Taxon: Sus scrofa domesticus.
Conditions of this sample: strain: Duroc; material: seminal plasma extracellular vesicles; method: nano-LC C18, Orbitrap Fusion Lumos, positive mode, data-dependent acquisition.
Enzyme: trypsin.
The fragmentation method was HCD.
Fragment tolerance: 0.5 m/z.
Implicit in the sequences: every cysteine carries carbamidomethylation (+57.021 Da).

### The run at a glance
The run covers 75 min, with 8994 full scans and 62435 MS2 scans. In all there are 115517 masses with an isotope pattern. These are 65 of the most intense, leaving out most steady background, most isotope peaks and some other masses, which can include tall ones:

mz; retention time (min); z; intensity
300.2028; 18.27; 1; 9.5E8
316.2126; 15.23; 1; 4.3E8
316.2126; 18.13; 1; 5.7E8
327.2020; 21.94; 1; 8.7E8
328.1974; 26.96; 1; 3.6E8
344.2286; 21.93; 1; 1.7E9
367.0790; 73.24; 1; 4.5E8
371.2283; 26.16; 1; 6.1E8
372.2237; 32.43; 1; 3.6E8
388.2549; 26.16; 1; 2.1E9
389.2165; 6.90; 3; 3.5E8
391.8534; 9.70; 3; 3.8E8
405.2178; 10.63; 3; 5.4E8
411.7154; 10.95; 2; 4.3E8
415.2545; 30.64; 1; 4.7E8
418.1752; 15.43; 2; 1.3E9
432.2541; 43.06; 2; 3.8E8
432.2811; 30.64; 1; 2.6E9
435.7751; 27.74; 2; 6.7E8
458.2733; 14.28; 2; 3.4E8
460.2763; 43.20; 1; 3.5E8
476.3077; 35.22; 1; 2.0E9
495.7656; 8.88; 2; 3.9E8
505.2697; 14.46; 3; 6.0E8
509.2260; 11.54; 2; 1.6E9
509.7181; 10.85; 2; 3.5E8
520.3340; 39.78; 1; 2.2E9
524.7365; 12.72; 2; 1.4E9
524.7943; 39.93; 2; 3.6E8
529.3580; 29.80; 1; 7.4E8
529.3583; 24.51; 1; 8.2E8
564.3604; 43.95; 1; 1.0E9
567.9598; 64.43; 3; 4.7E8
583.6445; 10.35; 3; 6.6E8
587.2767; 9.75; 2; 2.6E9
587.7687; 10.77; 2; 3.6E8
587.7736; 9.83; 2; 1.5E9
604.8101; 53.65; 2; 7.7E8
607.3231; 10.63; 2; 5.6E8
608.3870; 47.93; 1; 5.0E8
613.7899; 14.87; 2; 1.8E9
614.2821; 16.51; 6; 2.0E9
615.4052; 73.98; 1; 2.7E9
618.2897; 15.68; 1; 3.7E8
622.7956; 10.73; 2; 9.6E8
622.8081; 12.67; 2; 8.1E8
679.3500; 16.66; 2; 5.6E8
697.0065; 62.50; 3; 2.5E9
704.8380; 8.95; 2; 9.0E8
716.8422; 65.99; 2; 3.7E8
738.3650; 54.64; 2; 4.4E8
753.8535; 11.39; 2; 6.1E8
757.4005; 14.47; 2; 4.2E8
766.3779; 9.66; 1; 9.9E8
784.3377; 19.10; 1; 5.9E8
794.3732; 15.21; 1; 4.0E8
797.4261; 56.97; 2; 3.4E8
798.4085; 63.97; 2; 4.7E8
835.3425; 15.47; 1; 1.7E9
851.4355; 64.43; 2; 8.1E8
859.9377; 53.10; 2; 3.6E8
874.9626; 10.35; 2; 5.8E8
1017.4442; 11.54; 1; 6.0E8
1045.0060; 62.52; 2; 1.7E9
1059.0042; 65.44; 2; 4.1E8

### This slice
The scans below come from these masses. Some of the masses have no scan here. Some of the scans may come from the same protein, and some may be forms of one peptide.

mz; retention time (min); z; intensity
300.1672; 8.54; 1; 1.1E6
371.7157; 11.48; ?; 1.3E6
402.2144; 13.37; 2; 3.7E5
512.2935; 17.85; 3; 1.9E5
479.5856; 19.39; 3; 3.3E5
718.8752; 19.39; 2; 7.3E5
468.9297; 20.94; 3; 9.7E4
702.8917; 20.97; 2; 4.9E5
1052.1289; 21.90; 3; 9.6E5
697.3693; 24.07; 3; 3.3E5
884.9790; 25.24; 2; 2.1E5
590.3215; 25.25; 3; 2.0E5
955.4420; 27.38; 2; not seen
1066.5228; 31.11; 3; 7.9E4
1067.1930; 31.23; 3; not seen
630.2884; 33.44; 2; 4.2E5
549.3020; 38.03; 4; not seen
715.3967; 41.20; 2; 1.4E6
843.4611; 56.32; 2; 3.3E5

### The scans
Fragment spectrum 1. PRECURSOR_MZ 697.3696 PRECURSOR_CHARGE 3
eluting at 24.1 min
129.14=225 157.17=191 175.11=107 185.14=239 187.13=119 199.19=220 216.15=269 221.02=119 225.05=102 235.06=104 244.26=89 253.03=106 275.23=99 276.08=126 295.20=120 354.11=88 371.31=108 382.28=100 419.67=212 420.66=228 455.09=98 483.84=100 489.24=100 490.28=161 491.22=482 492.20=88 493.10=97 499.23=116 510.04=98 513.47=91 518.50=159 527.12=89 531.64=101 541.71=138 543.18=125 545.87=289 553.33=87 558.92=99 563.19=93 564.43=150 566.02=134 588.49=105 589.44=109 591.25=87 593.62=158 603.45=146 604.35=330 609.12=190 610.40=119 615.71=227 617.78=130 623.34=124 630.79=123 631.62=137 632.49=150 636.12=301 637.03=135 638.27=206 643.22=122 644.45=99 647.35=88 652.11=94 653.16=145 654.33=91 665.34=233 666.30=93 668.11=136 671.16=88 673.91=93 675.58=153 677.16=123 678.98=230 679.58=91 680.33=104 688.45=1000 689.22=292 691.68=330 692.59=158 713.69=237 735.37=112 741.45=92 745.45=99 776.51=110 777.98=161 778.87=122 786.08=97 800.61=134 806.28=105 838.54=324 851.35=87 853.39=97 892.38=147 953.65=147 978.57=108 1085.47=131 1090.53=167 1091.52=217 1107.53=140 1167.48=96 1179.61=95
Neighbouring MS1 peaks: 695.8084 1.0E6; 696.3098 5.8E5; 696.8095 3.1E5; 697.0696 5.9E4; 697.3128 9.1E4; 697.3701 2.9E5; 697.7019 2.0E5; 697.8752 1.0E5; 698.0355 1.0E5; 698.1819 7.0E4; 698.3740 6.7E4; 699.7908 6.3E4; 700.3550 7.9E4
Fragment annotation: y1 at 175.11, b2 at 185.14, y2 at 276.08, y5 at 491.22, y5 isotope at 492.20, y10(2+) at 543.18, y6 at 604.35, y17(3+) at 636.12, b6-H2O at 647.35, b6 at 665.34, b6 isotope at 666.30, b12(2+) at 675.58, precursor-H2O(3+) at 691.68, y13(2+) at 713.69, y7 at 741.45, y14(2+) at 777.98, b14(2+) at 800.61, y8 at 838.54, y17(2+) at 953.65, y10 at 1085.47
ID: ALVDHEKVISCPHLGASTR [secure]
Protein: D-3-phosphoglycerate dehydrogenase (PHGDH, A5GFY8)

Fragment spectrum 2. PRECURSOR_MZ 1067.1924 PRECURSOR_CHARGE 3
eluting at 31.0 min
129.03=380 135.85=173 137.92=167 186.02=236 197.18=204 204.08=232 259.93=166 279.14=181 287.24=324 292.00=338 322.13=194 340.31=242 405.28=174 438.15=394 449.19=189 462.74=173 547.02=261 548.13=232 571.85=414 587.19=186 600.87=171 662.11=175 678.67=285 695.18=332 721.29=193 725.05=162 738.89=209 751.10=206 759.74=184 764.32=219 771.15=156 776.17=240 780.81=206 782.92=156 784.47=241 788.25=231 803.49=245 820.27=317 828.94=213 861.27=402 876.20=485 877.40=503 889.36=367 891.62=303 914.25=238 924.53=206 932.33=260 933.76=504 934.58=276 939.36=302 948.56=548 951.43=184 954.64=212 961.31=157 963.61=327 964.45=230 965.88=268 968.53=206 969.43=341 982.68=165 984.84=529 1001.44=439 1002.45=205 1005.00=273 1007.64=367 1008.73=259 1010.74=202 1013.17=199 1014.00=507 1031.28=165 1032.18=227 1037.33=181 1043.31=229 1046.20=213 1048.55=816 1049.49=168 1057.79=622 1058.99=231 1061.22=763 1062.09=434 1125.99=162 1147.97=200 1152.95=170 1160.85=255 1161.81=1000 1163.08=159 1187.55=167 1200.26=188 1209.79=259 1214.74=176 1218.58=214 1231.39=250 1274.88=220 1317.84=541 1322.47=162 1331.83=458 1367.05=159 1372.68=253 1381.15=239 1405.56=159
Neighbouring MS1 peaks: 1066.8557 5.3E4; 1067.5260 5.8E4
Fragment annotation: b4 at 287.24, y3 at 438.15, b14(2+) at 738.89, b8-H2O at 764.32, y15(2+) at 788.25, y16(2+) at 861.27, y8 at 877.40, y17(2+) at 939.36, y9 at 948.56, b18(2+) at 984.84, b19(2+) at 1013.17, y28(3+) at 1014.00, b23(2+) at 1209.79, y24(2+) at 1317.84, y13 at 1331.83
ID: ASGANYAFHKESGRFQDTGPQAPVGSVYQK at M+2 [probable]
Protein: Drebrin-like protein (A0A8D0QNV0)

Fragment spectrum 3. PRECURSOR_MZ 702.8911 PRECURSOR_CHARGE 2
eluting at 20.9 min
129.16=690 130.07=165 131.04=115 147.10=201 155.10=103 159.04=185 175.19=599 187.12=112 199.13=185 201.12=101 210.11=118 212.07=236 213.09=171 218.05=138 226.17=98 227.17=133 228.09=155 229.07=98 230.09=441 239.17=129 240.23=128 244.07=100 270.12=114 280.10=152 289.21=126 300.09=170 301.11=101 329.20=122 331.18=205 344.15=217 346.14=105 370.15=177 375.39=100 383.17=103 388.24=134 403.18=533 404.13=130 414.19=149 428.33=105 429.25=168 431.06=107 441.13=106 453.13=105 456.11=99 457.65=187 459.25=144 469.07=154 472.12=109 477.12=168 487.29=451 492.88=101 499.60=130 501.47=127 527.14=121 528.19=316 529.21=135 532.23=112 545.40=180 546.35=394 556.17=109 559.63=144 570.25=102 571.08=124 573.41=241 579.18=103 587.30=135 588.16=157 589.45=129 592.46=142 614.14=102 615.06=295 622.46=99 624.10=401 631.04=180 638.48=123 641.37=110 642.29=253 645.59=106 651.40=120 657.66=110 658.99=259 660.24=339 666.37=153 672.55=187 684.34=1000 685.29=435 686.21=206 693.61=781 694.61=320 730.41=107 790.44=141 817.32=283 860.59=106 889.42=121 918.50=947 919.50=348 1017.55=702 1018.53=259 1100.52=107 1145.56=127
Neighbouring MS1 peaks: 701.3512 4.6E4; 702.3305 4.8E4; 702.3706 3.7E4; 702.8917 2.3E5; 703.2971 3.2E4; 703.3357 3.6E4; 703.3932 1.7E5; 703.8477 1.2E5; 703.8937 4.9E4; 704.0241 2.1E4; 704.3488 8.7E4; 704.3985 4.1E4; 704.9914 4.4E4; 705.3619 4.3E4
Fragment annotation: y1-H2O at 129.16, y1 at 147.10, b2 at 159.04, y2-NH3 at 201.12, y2 at 218.05, y3 at 289.21, b4-H2O at 370.15, b4 at 388.24, y4 at 403.18, y4 isotope at 404.13, a5 at 459.25, b5 at 487.29, b6-H2O at 570.25, y11(2+) at 573.41, b6 at 588.16, y12(2+) at 624.10, precursor-H2O(2+) at 693.61, y7 at 730.41, b8 at 790.44, y8 at 817.32, b9 at 889.42, y9 at 918.50, y9 isotope at 919.50, y10 at 1017.55, y10 isotope at 1018.53, y11 at 1145.56
ID: SATKVTSDVINAAK [secure]
Protein: D-3-phosphoglycerate dehydrogenase (PHGDH, A5GFY8)

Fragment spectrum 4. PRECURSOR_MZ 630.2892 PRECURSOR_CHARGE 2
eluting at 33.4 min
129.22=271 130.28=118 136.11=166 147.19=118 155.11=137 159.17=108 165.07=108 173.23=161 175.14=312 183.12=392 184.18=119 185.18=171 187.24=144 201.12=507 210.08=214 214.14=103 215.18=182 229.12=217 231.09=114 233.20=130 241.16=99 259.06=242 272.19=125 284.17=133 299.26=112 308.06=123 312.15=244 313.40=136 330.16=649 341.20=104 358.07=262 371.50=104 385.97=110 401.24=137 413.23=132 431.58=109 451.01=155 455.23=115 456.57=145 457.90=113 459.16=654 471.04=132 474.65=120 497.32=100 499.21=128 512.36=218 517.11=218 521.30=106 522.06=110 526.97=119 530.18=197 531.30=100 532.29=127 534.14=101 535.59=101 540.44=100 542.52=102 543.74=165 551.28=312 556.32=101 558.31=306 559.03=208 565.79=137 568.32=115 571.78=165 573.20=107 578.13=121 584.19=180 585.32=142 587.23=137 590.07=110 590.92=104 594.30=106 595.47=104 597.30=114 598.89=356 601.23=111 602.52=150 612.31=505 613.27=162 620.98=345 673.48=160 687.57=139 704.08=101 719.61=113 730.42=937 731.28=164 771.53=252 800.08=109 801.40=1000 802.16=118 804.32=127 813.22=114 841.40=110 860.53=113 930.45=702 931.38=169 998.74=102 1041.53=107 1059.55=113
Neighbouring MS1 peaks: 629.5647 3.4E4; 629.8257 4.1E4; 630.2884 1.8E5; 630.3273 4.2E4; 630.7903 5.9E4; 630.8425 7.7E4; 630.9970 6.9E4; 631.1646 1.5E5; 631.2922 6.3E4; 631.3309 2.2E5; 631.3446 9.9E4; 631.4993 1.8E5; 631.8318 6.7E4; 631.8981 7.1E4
Fragment annotation: y1 at 175.14, b2-H2O at 183.12, b2 at 201.12, y2 or b3-H2O at 312.15, b3 at 330.16, b4 or y3 at 459.16, b5 at 530.18, y4 at 558.31, y10(2+) at 565.79, b6 at 587.23, precursor-H2O(2+) at 620.98, y5 at 673.48, y6 at 730.42, y6 isotope at 731.28, y7 at 801.40, y8 at 930.45, y8 isotope at 931.38, y9 at 1059.55
ID: [+42.0106]-SAEEAGDVFHR [secure]
Protein: Serine/threonine-protein phosphatase CPPED1 (CPPED1, A0A5G2QI52)

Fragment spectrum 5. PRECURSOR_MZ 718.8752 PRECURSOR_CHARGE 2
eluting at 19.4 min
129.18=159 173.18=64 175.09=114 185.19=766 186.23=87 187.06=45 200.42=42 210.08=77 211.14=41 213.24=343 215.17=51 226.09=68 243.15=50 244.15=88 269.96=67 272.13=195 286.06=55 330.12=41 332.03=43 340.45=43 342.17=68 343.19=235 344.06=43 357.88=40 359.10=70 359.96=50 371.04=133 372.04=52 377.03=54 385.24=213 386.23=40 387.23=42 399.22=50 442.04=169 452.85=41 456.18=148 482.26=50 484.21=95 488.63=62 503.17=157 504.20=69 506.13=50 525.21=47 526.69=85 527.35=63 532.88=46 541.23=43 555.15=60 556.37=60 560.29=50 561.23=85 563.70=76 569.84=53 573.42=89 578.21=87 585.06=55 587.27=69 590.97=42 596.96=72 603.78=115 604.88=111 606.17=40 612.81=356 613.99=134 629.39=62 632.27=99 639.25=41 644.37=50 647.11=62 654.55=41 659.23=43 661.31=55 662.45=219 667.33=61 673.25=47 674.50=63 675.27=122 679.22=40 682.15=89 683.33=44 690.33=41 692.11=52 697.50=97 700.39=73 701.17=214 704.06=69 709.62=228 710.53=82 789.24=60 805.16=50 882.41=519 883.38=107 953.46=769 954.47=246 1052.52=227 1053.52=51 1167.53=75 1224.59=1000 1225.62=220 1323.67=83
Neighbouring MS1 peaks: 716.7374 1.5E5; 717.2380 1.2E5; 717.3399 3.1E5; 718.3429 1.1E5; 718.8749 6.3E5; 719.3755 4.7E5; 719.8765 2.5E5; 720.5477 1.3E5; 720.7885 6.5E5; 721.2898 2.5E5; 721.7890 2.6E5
Fragment annotation: y1 at 175.09, a2 at 185.19, b2 at 213.24, y2-H2O at 286.06, b4 at 385.24, b4 isotope at 386.23, y7(2+) at 442.04, a5 at 456.18, b5 at 484.21, y4 at 503.17, y4 isotope at 504.20, y9(2+) at 526.69, y11-H2O(2+) at 603.78, y11(2+) at 612.81, y5 at 632.27, y12(2+) at 662.45, a7 at 690.33, b7-H2O at 700.39, y7 at 882.41, y7 isotope at 883.38, y8 at 953.46, y8 isotope at 954.47, y9 at 1052.52, y9 isotope at 1053.52, y10 at 1167.53, y11 at 1224.59, y11 isotope at 1225.62, y12 at 1323.67
ID: IVGDVAYSEAKER [secure]
Protein: C-1-tetrahydrofolate synthase, cytoplasmic (MTHFD1, A0A8D0SJK3)

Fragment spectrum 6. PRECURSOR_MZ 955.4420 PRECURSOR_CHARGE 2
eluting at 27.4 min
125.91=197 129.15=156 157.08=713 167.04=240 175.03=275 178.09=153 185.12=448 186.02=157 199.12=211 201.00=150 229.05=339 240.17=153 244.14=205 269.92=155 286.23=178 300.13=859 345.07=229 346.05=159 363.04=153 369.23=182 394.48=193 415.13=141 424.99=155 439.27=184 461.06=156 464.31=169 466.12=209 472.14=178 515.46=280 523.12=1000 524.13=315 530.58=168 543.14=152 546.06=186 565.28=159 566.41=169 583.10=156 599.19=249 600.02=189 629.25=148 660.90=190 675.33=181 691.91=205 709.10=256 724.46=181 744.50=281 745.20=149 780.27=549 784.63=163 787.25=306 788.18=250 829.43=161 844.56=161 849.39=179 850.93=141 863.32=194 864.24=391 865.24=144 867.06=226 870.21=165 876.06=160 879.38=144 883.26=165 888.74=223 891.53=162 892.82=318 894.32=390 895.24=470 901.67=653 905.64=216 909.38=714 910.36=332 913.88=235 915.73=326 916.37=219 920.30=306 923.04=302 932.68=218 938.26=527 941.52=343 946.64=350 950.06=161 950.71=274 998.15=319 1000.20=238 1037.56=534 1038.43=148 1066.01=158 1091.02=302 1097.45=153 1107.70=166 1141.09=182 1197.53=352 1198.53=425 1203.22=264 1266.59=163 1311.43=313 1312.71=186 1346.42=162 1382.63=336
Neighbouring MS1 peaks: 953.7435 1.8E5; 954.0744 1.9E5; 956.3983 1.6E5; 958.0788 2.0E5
Fragment annotation: a2 or y1-H2O at 157.08, b2-H2O at 167.04, y1 at 175.03, b2 at 185.12, b3 at 300.13, y3 at 466.12, y4 at 523.12, y4 isotope at 524.13, b6 at 599.19, y12(2+) at 691.91, y7 at 780.27, y15(2+) at 863.32, y8 at 909.38, y8 isotope at 910.36, precursor-H2O(2+) at 946.64, y9 at 1037.56, y9 isotope at 1038.43, y10 at 1197.53, y11 at 1311.43, y12 at 1382.63
ID: ALDLDANCKEAADGYQR [secure]
Protein: Stress-induced-phosphoprotein 1 (STIP1, A0A0B8RZ32)

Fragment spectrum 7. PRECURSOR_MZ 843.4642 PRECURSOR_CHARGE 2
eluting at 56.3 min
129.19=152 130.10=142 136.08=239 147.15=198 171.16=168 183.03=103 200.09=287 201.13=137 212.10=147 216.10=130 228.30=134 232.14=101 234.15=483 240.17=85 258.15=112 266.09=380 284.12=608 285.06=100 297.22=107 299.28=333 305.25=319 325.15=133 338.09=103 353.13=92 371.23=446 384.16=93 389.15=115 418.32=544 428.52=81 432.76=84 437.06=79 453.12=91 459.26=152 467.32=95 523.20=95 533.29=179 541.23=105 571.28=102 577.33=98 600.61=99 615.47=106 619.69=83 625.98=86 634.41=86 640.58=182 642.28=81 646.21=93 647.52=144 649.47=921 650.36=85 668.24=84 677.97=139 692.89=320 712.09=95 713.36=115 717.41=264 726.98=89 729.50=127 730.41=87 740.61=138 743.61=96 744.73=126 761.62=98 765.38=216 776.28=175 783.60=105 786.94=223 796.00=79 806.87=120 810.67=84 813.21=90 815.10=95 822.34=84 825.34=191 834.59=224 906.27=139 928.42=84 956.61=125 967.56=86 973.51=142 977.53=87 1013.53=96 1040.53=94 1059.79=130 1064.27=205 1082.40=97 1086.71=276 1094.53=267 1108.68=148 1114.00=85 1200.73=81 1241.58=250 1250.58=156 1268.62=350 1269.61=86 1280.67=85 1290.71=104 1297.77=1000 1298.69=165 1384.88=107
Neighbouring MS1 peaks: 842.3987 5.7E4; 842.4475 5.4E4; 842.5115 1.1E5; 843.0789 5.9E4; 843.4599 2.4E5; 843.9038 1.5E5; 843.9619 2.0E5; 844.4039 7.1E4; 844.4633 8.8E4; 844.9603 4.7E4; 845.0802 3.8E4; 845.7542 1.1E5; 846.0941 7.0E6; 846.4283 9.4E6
Fragment annotation: y1 at 147.15, b2-H2O at 183.03, b2 at 201.13, y2 at 234.15, b3-H2O at 284.12, y3 at 305.25, b4-H2O at 371.23, b4 at 389.15, y4 at 418.32, y5 at 533.29, y12(2+) at 649.47, y13(2+) at 692.89, b7 at 713.36, y7 at 717.41, y14(2+) at 743.61, y15(2+) at 786.94, precursor-H2O(2+) at 834.59, y9-NH3 at 956.61, y9 at 973.51, b10 at 1040.53, y10 at 1086.71, y11 at 1200.73, b12-H2O at 1250.58, b12 at 1268.62, b12 isotope at 1269.61, y12 at 1297.77, y12 isotope at 1298.69, y13 at 1384.88
ID: [+42.0106]-ASTSPNLQKAIDLASK [secure]
Protein: vesicle-fusing ATPase (VPS4B, A0A287BA12)

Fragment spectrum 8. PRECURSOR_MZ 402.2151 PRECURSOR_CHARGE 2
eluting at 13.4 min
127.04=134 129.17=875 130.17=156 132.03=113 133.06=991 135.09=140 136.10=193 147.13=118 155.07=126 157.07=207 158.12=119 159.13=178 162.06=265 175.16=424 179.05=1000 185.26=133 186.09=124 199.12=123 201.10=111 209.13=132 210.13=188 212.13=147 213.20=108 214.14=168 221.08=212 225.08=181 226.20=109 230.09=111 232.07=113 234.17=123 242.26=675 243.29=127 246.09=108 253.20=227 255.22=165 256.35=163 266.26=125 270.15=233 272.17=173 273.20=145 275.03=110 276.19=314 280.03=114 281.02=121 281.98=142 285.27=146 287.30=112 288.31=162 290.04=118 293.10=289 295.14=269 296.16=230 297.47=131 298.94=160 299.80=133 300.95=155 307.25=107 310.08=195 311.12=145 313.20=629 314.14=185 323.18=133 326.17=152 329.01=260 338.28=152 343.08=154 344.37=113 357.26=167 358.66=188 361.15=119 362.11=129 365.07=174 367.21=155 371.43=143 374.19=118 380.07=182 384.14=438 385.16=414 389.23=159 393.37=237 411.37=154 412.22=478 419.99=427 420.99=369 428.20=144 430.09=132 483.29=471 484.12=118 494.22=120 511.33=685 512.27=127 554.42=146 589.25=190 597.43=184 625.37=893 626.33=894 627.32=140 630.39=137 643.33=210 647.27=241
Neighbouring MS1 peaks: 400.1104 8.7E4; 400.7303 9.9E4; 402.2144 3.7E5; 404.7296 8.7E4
Fragment annotation: a2 at 129.17, b2 at 157.07, y1 at 179.05, y2-H2O at 275.03, a3 at 285.27, y2 at 293.10, b3-H2O at 295.14, b3 at 313.20, precursor-H2O(2+) at 393.37, b4 at 412.22, b5 at 511.33, b5 isotope at 512.27, b6 at 625.37, y5 at 647.27
ID: GVRVVNC [secure]
Protein: D-3-phosphoglycerate dehydrogenase (PHGDH, A5GFY8)

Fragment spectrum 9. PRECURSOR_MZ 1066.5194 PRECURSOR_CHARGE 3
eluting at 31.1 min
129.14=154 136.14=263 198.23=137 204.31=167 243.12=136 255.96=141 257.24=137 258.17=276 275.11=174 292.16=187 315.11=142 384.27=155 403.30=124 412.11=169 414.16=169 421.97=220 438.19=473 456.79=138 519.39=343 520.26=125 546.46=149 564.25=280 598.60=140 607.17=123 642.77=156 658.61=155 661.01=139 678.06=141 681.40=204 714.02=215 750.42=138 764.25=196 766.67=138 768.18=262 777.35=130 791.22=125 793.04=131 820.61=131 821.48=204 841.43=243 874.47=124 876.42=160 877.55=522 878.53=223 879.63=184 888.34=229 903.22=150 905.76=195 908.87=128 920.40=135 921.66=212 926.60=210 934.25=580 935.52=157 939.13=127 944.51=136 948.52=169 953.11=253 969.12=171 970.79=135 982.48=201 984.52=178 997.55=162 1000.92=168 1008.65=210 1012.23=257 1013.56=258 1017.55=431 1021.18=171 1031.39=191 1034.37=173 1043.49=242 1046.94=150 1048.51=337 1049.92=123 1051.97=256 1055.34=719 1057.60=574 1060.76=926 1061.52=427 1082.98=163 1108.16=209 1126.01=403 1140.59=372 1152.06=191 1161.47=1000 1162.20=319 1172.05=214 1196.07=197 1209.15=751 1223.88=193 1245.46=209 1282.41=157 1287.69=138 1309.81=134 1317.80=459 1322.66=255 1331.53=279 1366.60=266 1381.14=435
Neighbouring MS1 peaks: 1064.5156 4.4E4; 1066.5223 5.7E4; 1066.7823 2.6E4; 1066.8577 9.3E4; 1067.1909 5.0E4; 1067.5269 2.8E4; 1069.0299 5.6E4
Fragment annotation: immonium Y at 136.14, y2-NH3 at 258.17, y2 at 275.11, y3 at 438.19, y4-H2O at 519.39, y4-H2O isotope at 520.26, b6 at 564.25, b13(2+) at 661.01, y6 at 681.40, b8-H2O at 764.25, b16(2+) at 876.42, y8 at 877.55, y8 isotope at 878.53, b17(2+) at 934.25, y9 at 948.52, b18(2+) at 984.52, precursor-H2O(3+) at 1060.76, b21(2+) at 1126.01, b22(2+) at 1161.47, b12-H2O at 1245.46, y23(2+) at 1282.41, b25(2+) at 1287.69, y24(2+) at 1317.80, y13 or b26(2+) at 1331.53, b27(2+) at 1381.14
ID: ASGANYAFHKESGRFQDTGPQAPVGSVYQK [probable]
Protein: Drebrin-like protein (A0A8D0QNV0)

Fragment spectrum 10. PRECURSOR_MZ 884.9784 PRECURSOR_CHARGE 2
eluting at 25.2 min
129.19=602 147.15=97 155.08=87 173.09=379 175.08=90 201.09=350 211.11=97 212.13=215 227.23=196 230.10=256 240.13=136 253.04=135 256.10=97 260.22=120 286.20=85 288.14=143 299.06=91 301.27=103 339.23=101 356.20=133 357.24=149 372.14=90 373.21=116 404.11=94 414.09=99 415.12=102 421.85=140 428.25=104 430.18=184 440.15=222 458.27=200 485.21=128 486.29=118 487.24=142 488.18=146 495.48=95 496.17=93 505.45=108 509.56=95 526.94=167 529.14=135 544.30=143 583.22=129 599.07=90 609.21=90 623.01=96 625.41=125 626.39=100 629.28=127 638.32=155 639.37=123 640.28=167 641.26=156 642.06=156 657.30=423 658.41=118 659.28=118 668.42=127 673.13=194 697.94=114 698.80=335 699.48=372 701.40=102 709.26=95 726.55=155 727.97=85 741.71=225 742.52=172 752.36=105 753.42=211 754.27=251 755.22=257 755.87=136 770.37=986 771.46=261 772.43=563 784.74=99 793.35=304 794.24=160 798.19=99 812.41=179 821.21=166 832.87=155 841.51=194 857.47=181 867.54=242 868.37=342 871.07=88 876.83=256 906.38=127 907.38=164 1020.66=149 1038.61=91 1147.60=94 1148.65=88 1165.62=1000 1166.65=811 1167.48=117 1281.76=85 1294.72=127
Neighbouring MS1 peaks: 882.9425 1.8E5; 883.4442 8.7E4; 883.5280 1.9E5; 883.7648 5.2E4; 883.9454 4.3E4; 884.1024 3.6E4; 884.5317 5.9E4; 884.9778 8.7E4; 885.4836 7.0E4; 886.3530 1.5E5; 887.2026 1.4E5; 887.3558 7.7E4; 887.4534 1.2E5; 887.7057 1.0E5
Fragment annotation: y1-H2O at 129.19, y1 at 147.15, a2 at 173.09, b2 at 201.09, y2 at 260.22, b3 at 288.14, y3-NH3 at 356.20, b4-H2O at 357.24, y3 at 373.21, b5-H2O at 458.27, y4 at 488.18, y5 at 625.41, y12(2+) at 697.94, b13(2+) at 698.80, b7 at 701.40, y6 at 754.27, y15(2+) at 841.51, y7 at 868.37, y10 at 1165.62, y10 isotope at 1166.65, b12 at 1281.76
ID: SLSSTKPTVNEHDLLK [secure]
Protein: vesicle-fusing ATPase (VPS4B, A0A287BA12)

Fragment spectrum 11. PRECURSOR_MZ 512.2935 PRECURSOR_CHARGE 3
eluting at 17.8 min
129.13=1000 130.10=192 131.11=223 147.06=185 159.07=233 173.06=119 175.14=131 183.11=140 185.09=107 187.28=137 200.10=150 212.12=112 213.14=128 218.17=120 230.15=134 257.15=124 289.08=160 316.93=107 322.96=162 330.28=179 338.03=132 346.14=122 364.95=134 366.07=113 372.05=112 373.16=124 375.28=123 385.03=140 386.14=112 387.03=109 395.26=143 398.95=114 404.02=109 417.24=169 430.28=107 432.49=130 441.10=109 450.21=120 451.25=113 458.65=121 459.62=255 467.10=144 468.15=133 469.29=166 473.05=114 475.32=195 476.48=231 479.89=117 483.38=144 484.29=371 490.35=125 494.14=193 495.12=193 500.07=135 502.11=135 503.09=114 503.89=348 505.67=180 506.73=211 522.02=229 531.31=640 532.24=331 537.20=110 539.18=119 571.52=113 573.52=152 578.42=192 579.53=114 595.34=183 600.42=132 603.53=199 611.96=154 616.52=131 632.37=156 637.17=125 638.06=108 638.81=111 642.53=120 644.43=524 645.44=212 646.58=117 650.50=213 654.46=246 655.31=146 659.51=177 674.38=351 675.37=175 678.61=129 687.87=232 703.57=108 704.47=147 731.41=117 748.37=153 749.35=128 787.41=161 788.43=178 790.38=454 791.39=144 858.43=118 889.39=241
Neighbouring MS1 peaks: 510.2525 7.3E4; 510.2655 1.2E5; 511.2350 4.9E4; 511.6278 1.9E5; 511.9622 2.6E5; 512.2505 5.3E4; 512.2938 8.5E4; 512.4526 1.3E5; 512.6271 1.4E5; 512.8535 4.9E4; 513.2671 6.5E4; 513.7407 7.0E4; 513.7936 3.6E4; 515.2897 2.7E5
Fragment annotation: y1-H2O at 129.13, a2 at 131.11, y1 at 147.06, b2 at 159.07, y3 at 346.14, y4 at 417.24, b5-H2O at 469.29, y5 at 531.31, y11(2+) at 573.52, y6 at 644.43, y6 isotope at 645.44, y13(2+) at 687.87, b8 at 790.38, b8 isotope at 791.39, y8 at 858.43, b9 at 889.39
ID: SATKVTSDVINAAKK at M+2 [probable]
Protein: D-3-phosphoglycerate dehydrogenase (PHGDH, A5GFY8)

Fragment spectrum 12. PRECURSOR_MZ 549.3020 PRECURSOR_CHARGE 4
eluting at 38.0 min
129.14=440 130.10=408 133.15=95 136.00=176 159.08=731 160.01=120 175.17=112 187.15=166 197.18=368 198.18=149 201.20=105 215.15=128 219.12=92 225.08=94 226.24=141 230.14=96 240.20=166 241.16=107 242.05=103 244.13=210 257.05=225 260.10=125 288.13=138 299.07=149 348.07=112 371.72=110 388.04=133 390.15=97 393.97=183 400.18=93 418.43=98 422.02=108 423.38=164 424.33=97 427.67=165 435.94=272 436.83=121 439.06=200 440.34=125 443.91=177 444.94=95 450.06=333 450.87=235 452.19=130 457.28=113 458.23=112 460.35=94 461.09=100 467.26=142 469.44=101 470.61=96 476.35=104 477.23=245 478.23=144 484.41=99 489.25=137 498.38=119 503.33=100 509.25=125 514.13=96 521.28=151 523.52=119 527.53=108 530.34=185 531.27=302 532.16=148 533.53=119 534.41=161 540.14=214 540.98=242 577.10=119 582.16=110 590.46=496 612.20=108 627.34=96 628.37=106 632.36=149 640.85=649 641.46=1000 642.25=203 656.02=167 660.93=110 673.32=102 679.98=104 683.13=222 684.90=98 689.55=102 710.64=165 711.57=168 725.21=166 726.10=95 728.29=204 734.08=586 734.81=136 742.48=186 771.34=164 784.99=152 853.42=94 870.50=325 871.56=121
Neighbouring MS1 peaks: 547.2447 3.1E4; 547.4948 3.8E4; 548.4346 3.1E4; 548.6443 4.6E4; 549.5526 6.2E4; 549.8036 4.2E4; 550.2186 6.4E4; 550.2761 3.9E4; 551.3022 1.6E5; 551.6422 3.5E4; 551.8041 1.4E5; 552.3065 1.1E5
Fragment annotation: no assignments
ID: unassigned

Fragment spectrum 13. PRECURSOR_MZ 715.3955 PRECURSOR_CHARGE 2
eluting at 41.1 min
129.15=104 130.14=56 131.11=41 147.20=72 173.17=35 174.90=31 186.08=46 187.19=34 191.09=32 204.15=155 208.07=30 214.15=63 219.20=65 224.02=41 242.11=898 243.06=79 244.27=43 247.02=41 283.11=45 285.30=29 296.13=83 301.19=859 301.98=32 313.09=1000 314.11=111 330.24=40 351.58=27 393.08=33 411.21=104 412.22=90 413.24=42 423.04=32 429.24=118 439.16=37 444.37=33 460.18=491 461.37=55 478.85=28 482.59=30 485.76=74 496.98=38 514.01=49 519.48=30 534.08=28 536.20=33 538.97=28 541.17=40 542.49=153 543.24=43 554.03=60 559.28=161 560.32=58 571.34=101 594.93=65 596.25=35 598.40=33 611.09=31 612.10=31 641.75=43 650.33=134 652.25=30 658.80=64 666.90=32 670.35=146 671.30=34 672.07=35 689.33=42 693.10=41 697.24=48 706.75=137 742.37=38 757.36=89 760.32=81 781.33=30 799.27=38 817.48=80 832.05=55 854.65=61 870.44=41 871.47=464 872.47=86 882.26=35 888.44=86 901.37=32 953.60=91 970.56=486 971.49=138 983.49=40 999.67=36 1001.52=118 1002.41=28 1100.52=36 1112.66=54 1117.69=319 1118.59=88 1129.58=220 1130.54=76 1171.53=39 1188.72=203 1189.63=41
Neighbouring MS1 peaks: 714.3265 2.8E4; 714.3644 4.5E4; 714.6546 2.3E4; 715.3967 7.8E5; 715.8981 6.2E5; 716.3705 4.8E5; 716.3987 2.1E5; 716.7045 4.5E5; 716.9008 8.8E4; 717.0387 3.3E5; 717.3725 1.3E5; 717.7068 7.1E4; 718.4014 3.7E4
Fragment annotation: y1-H2O at 129.15, y1 at 147.20, y2-H2O at 186.08, y2 at 204.15, a2 at 214.15, b2-H2O at 224.02, b2 at 242.11, b3-NH3 at 296.13, y3 at 301.19, b3 at 313.09, y4-H2O at 411.21, y4 at 429.24, b4 at 460.18, b4 isotope at 461.37, b5-H2O at 541.17, b5 at 559.28, b5 isotope at 560.32, y6 at 670.35, y6 isotope at 671.30, b7-H2O at 742.37, y7 at 757.36, b7 at 760.32, b8-H2O at 870.44, y8 at 871.47, y8 isotope at 872.47, b8 at 888.44, y9-NH3 at 953.60, y9 at 970.56, y9 isotope at 971.49, b9-H2O at 983.49, b9 at 1001.52, b9 isotope at 1002.41, b10-NH3 at 1112.66, y10 at 1117.69, y10 isotope at 1118.59, b10 at 1129.58, b10 isotope at 1130.54, y11 at 1188.72, y11 isotope at 1189.63
ID: [+42.0106]-AQAFVNSKIQPGK [secure]
Protein: Glutaredoxin-1 (GLRX, P12309)

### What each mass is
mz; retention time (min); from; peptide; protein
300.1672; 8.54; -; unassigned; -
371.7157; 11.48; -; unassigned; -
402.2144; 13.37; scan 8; GVRVVNC; PHGDH
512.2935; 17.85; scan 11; SATKVTSDVINAAKK at M+2; PHGDH
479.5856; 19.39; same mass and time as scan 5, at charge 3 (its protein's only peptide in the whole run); IVGDVAYSEAKER; MTHFD1 (rests on one peptide)
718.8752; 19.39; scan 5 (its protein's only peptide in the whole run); IVGDVAYSEAKER; MTHFD1 (rests on one peptide)
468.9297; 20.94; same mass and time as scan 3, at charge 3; SATKVTSDVINAAK; PHGDH
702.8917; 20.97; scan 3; SATKVTSDVINAAK; PHGDH
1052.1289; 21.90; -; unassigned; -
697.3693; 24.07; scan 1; ALVDHEKVISCPHLGASTR; PHGDH
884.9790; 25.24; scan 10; SLSSTKPTVNEHDLLK; VPS4B
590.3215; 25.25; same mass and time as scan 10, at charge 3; SLSSTKPTVNEHDLLK; VPS4B
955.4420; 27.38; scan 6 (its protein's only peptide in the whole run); ALDLDANCKEAADGYQR; STIP1 (rests on one peptide)
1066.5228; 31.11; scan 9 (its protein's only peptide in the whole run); ASGANYAFHKESGRFQDTGPQAPVGSVYQK; Drebrin-like protein (A0A8D0QNV0) (rests on one peptide)
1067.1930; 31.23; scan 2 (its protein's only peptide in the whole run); ASGANYAFHKESGRFQDTGPQAPVGSVYQK at M+2; Drebrin-like protein (A0A8D0QNV0) (rests on one peptide)
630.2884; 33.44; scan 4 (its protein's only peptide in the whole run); [+42.0106]-SAEEAGDVFHR; CPPED1 (rests on one peptide)
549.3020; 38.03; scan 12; unassigned; -
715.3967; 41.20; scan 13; [+42.0106]-AQAFVNSKIQPGK; GLRX
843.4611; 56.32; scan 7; [+42.0106]-ASTSPNLQKAIDLASK; VPS4B

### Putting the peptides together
- Scans 1, 3, 8 and 11: 4 peptides of D-3-phosphoglycerate dehydrogenase (PHGDH, A5GFY8). These scans cover residues 55-69, 228-234 and 271-289 of its 533 residues.
- Scans 7 and 10: 2 peptides of vesicle-fusing ATPase (VPS4B, A0A287BA12). These scans cover residues 2-17 and 417-432 of its 444 residues.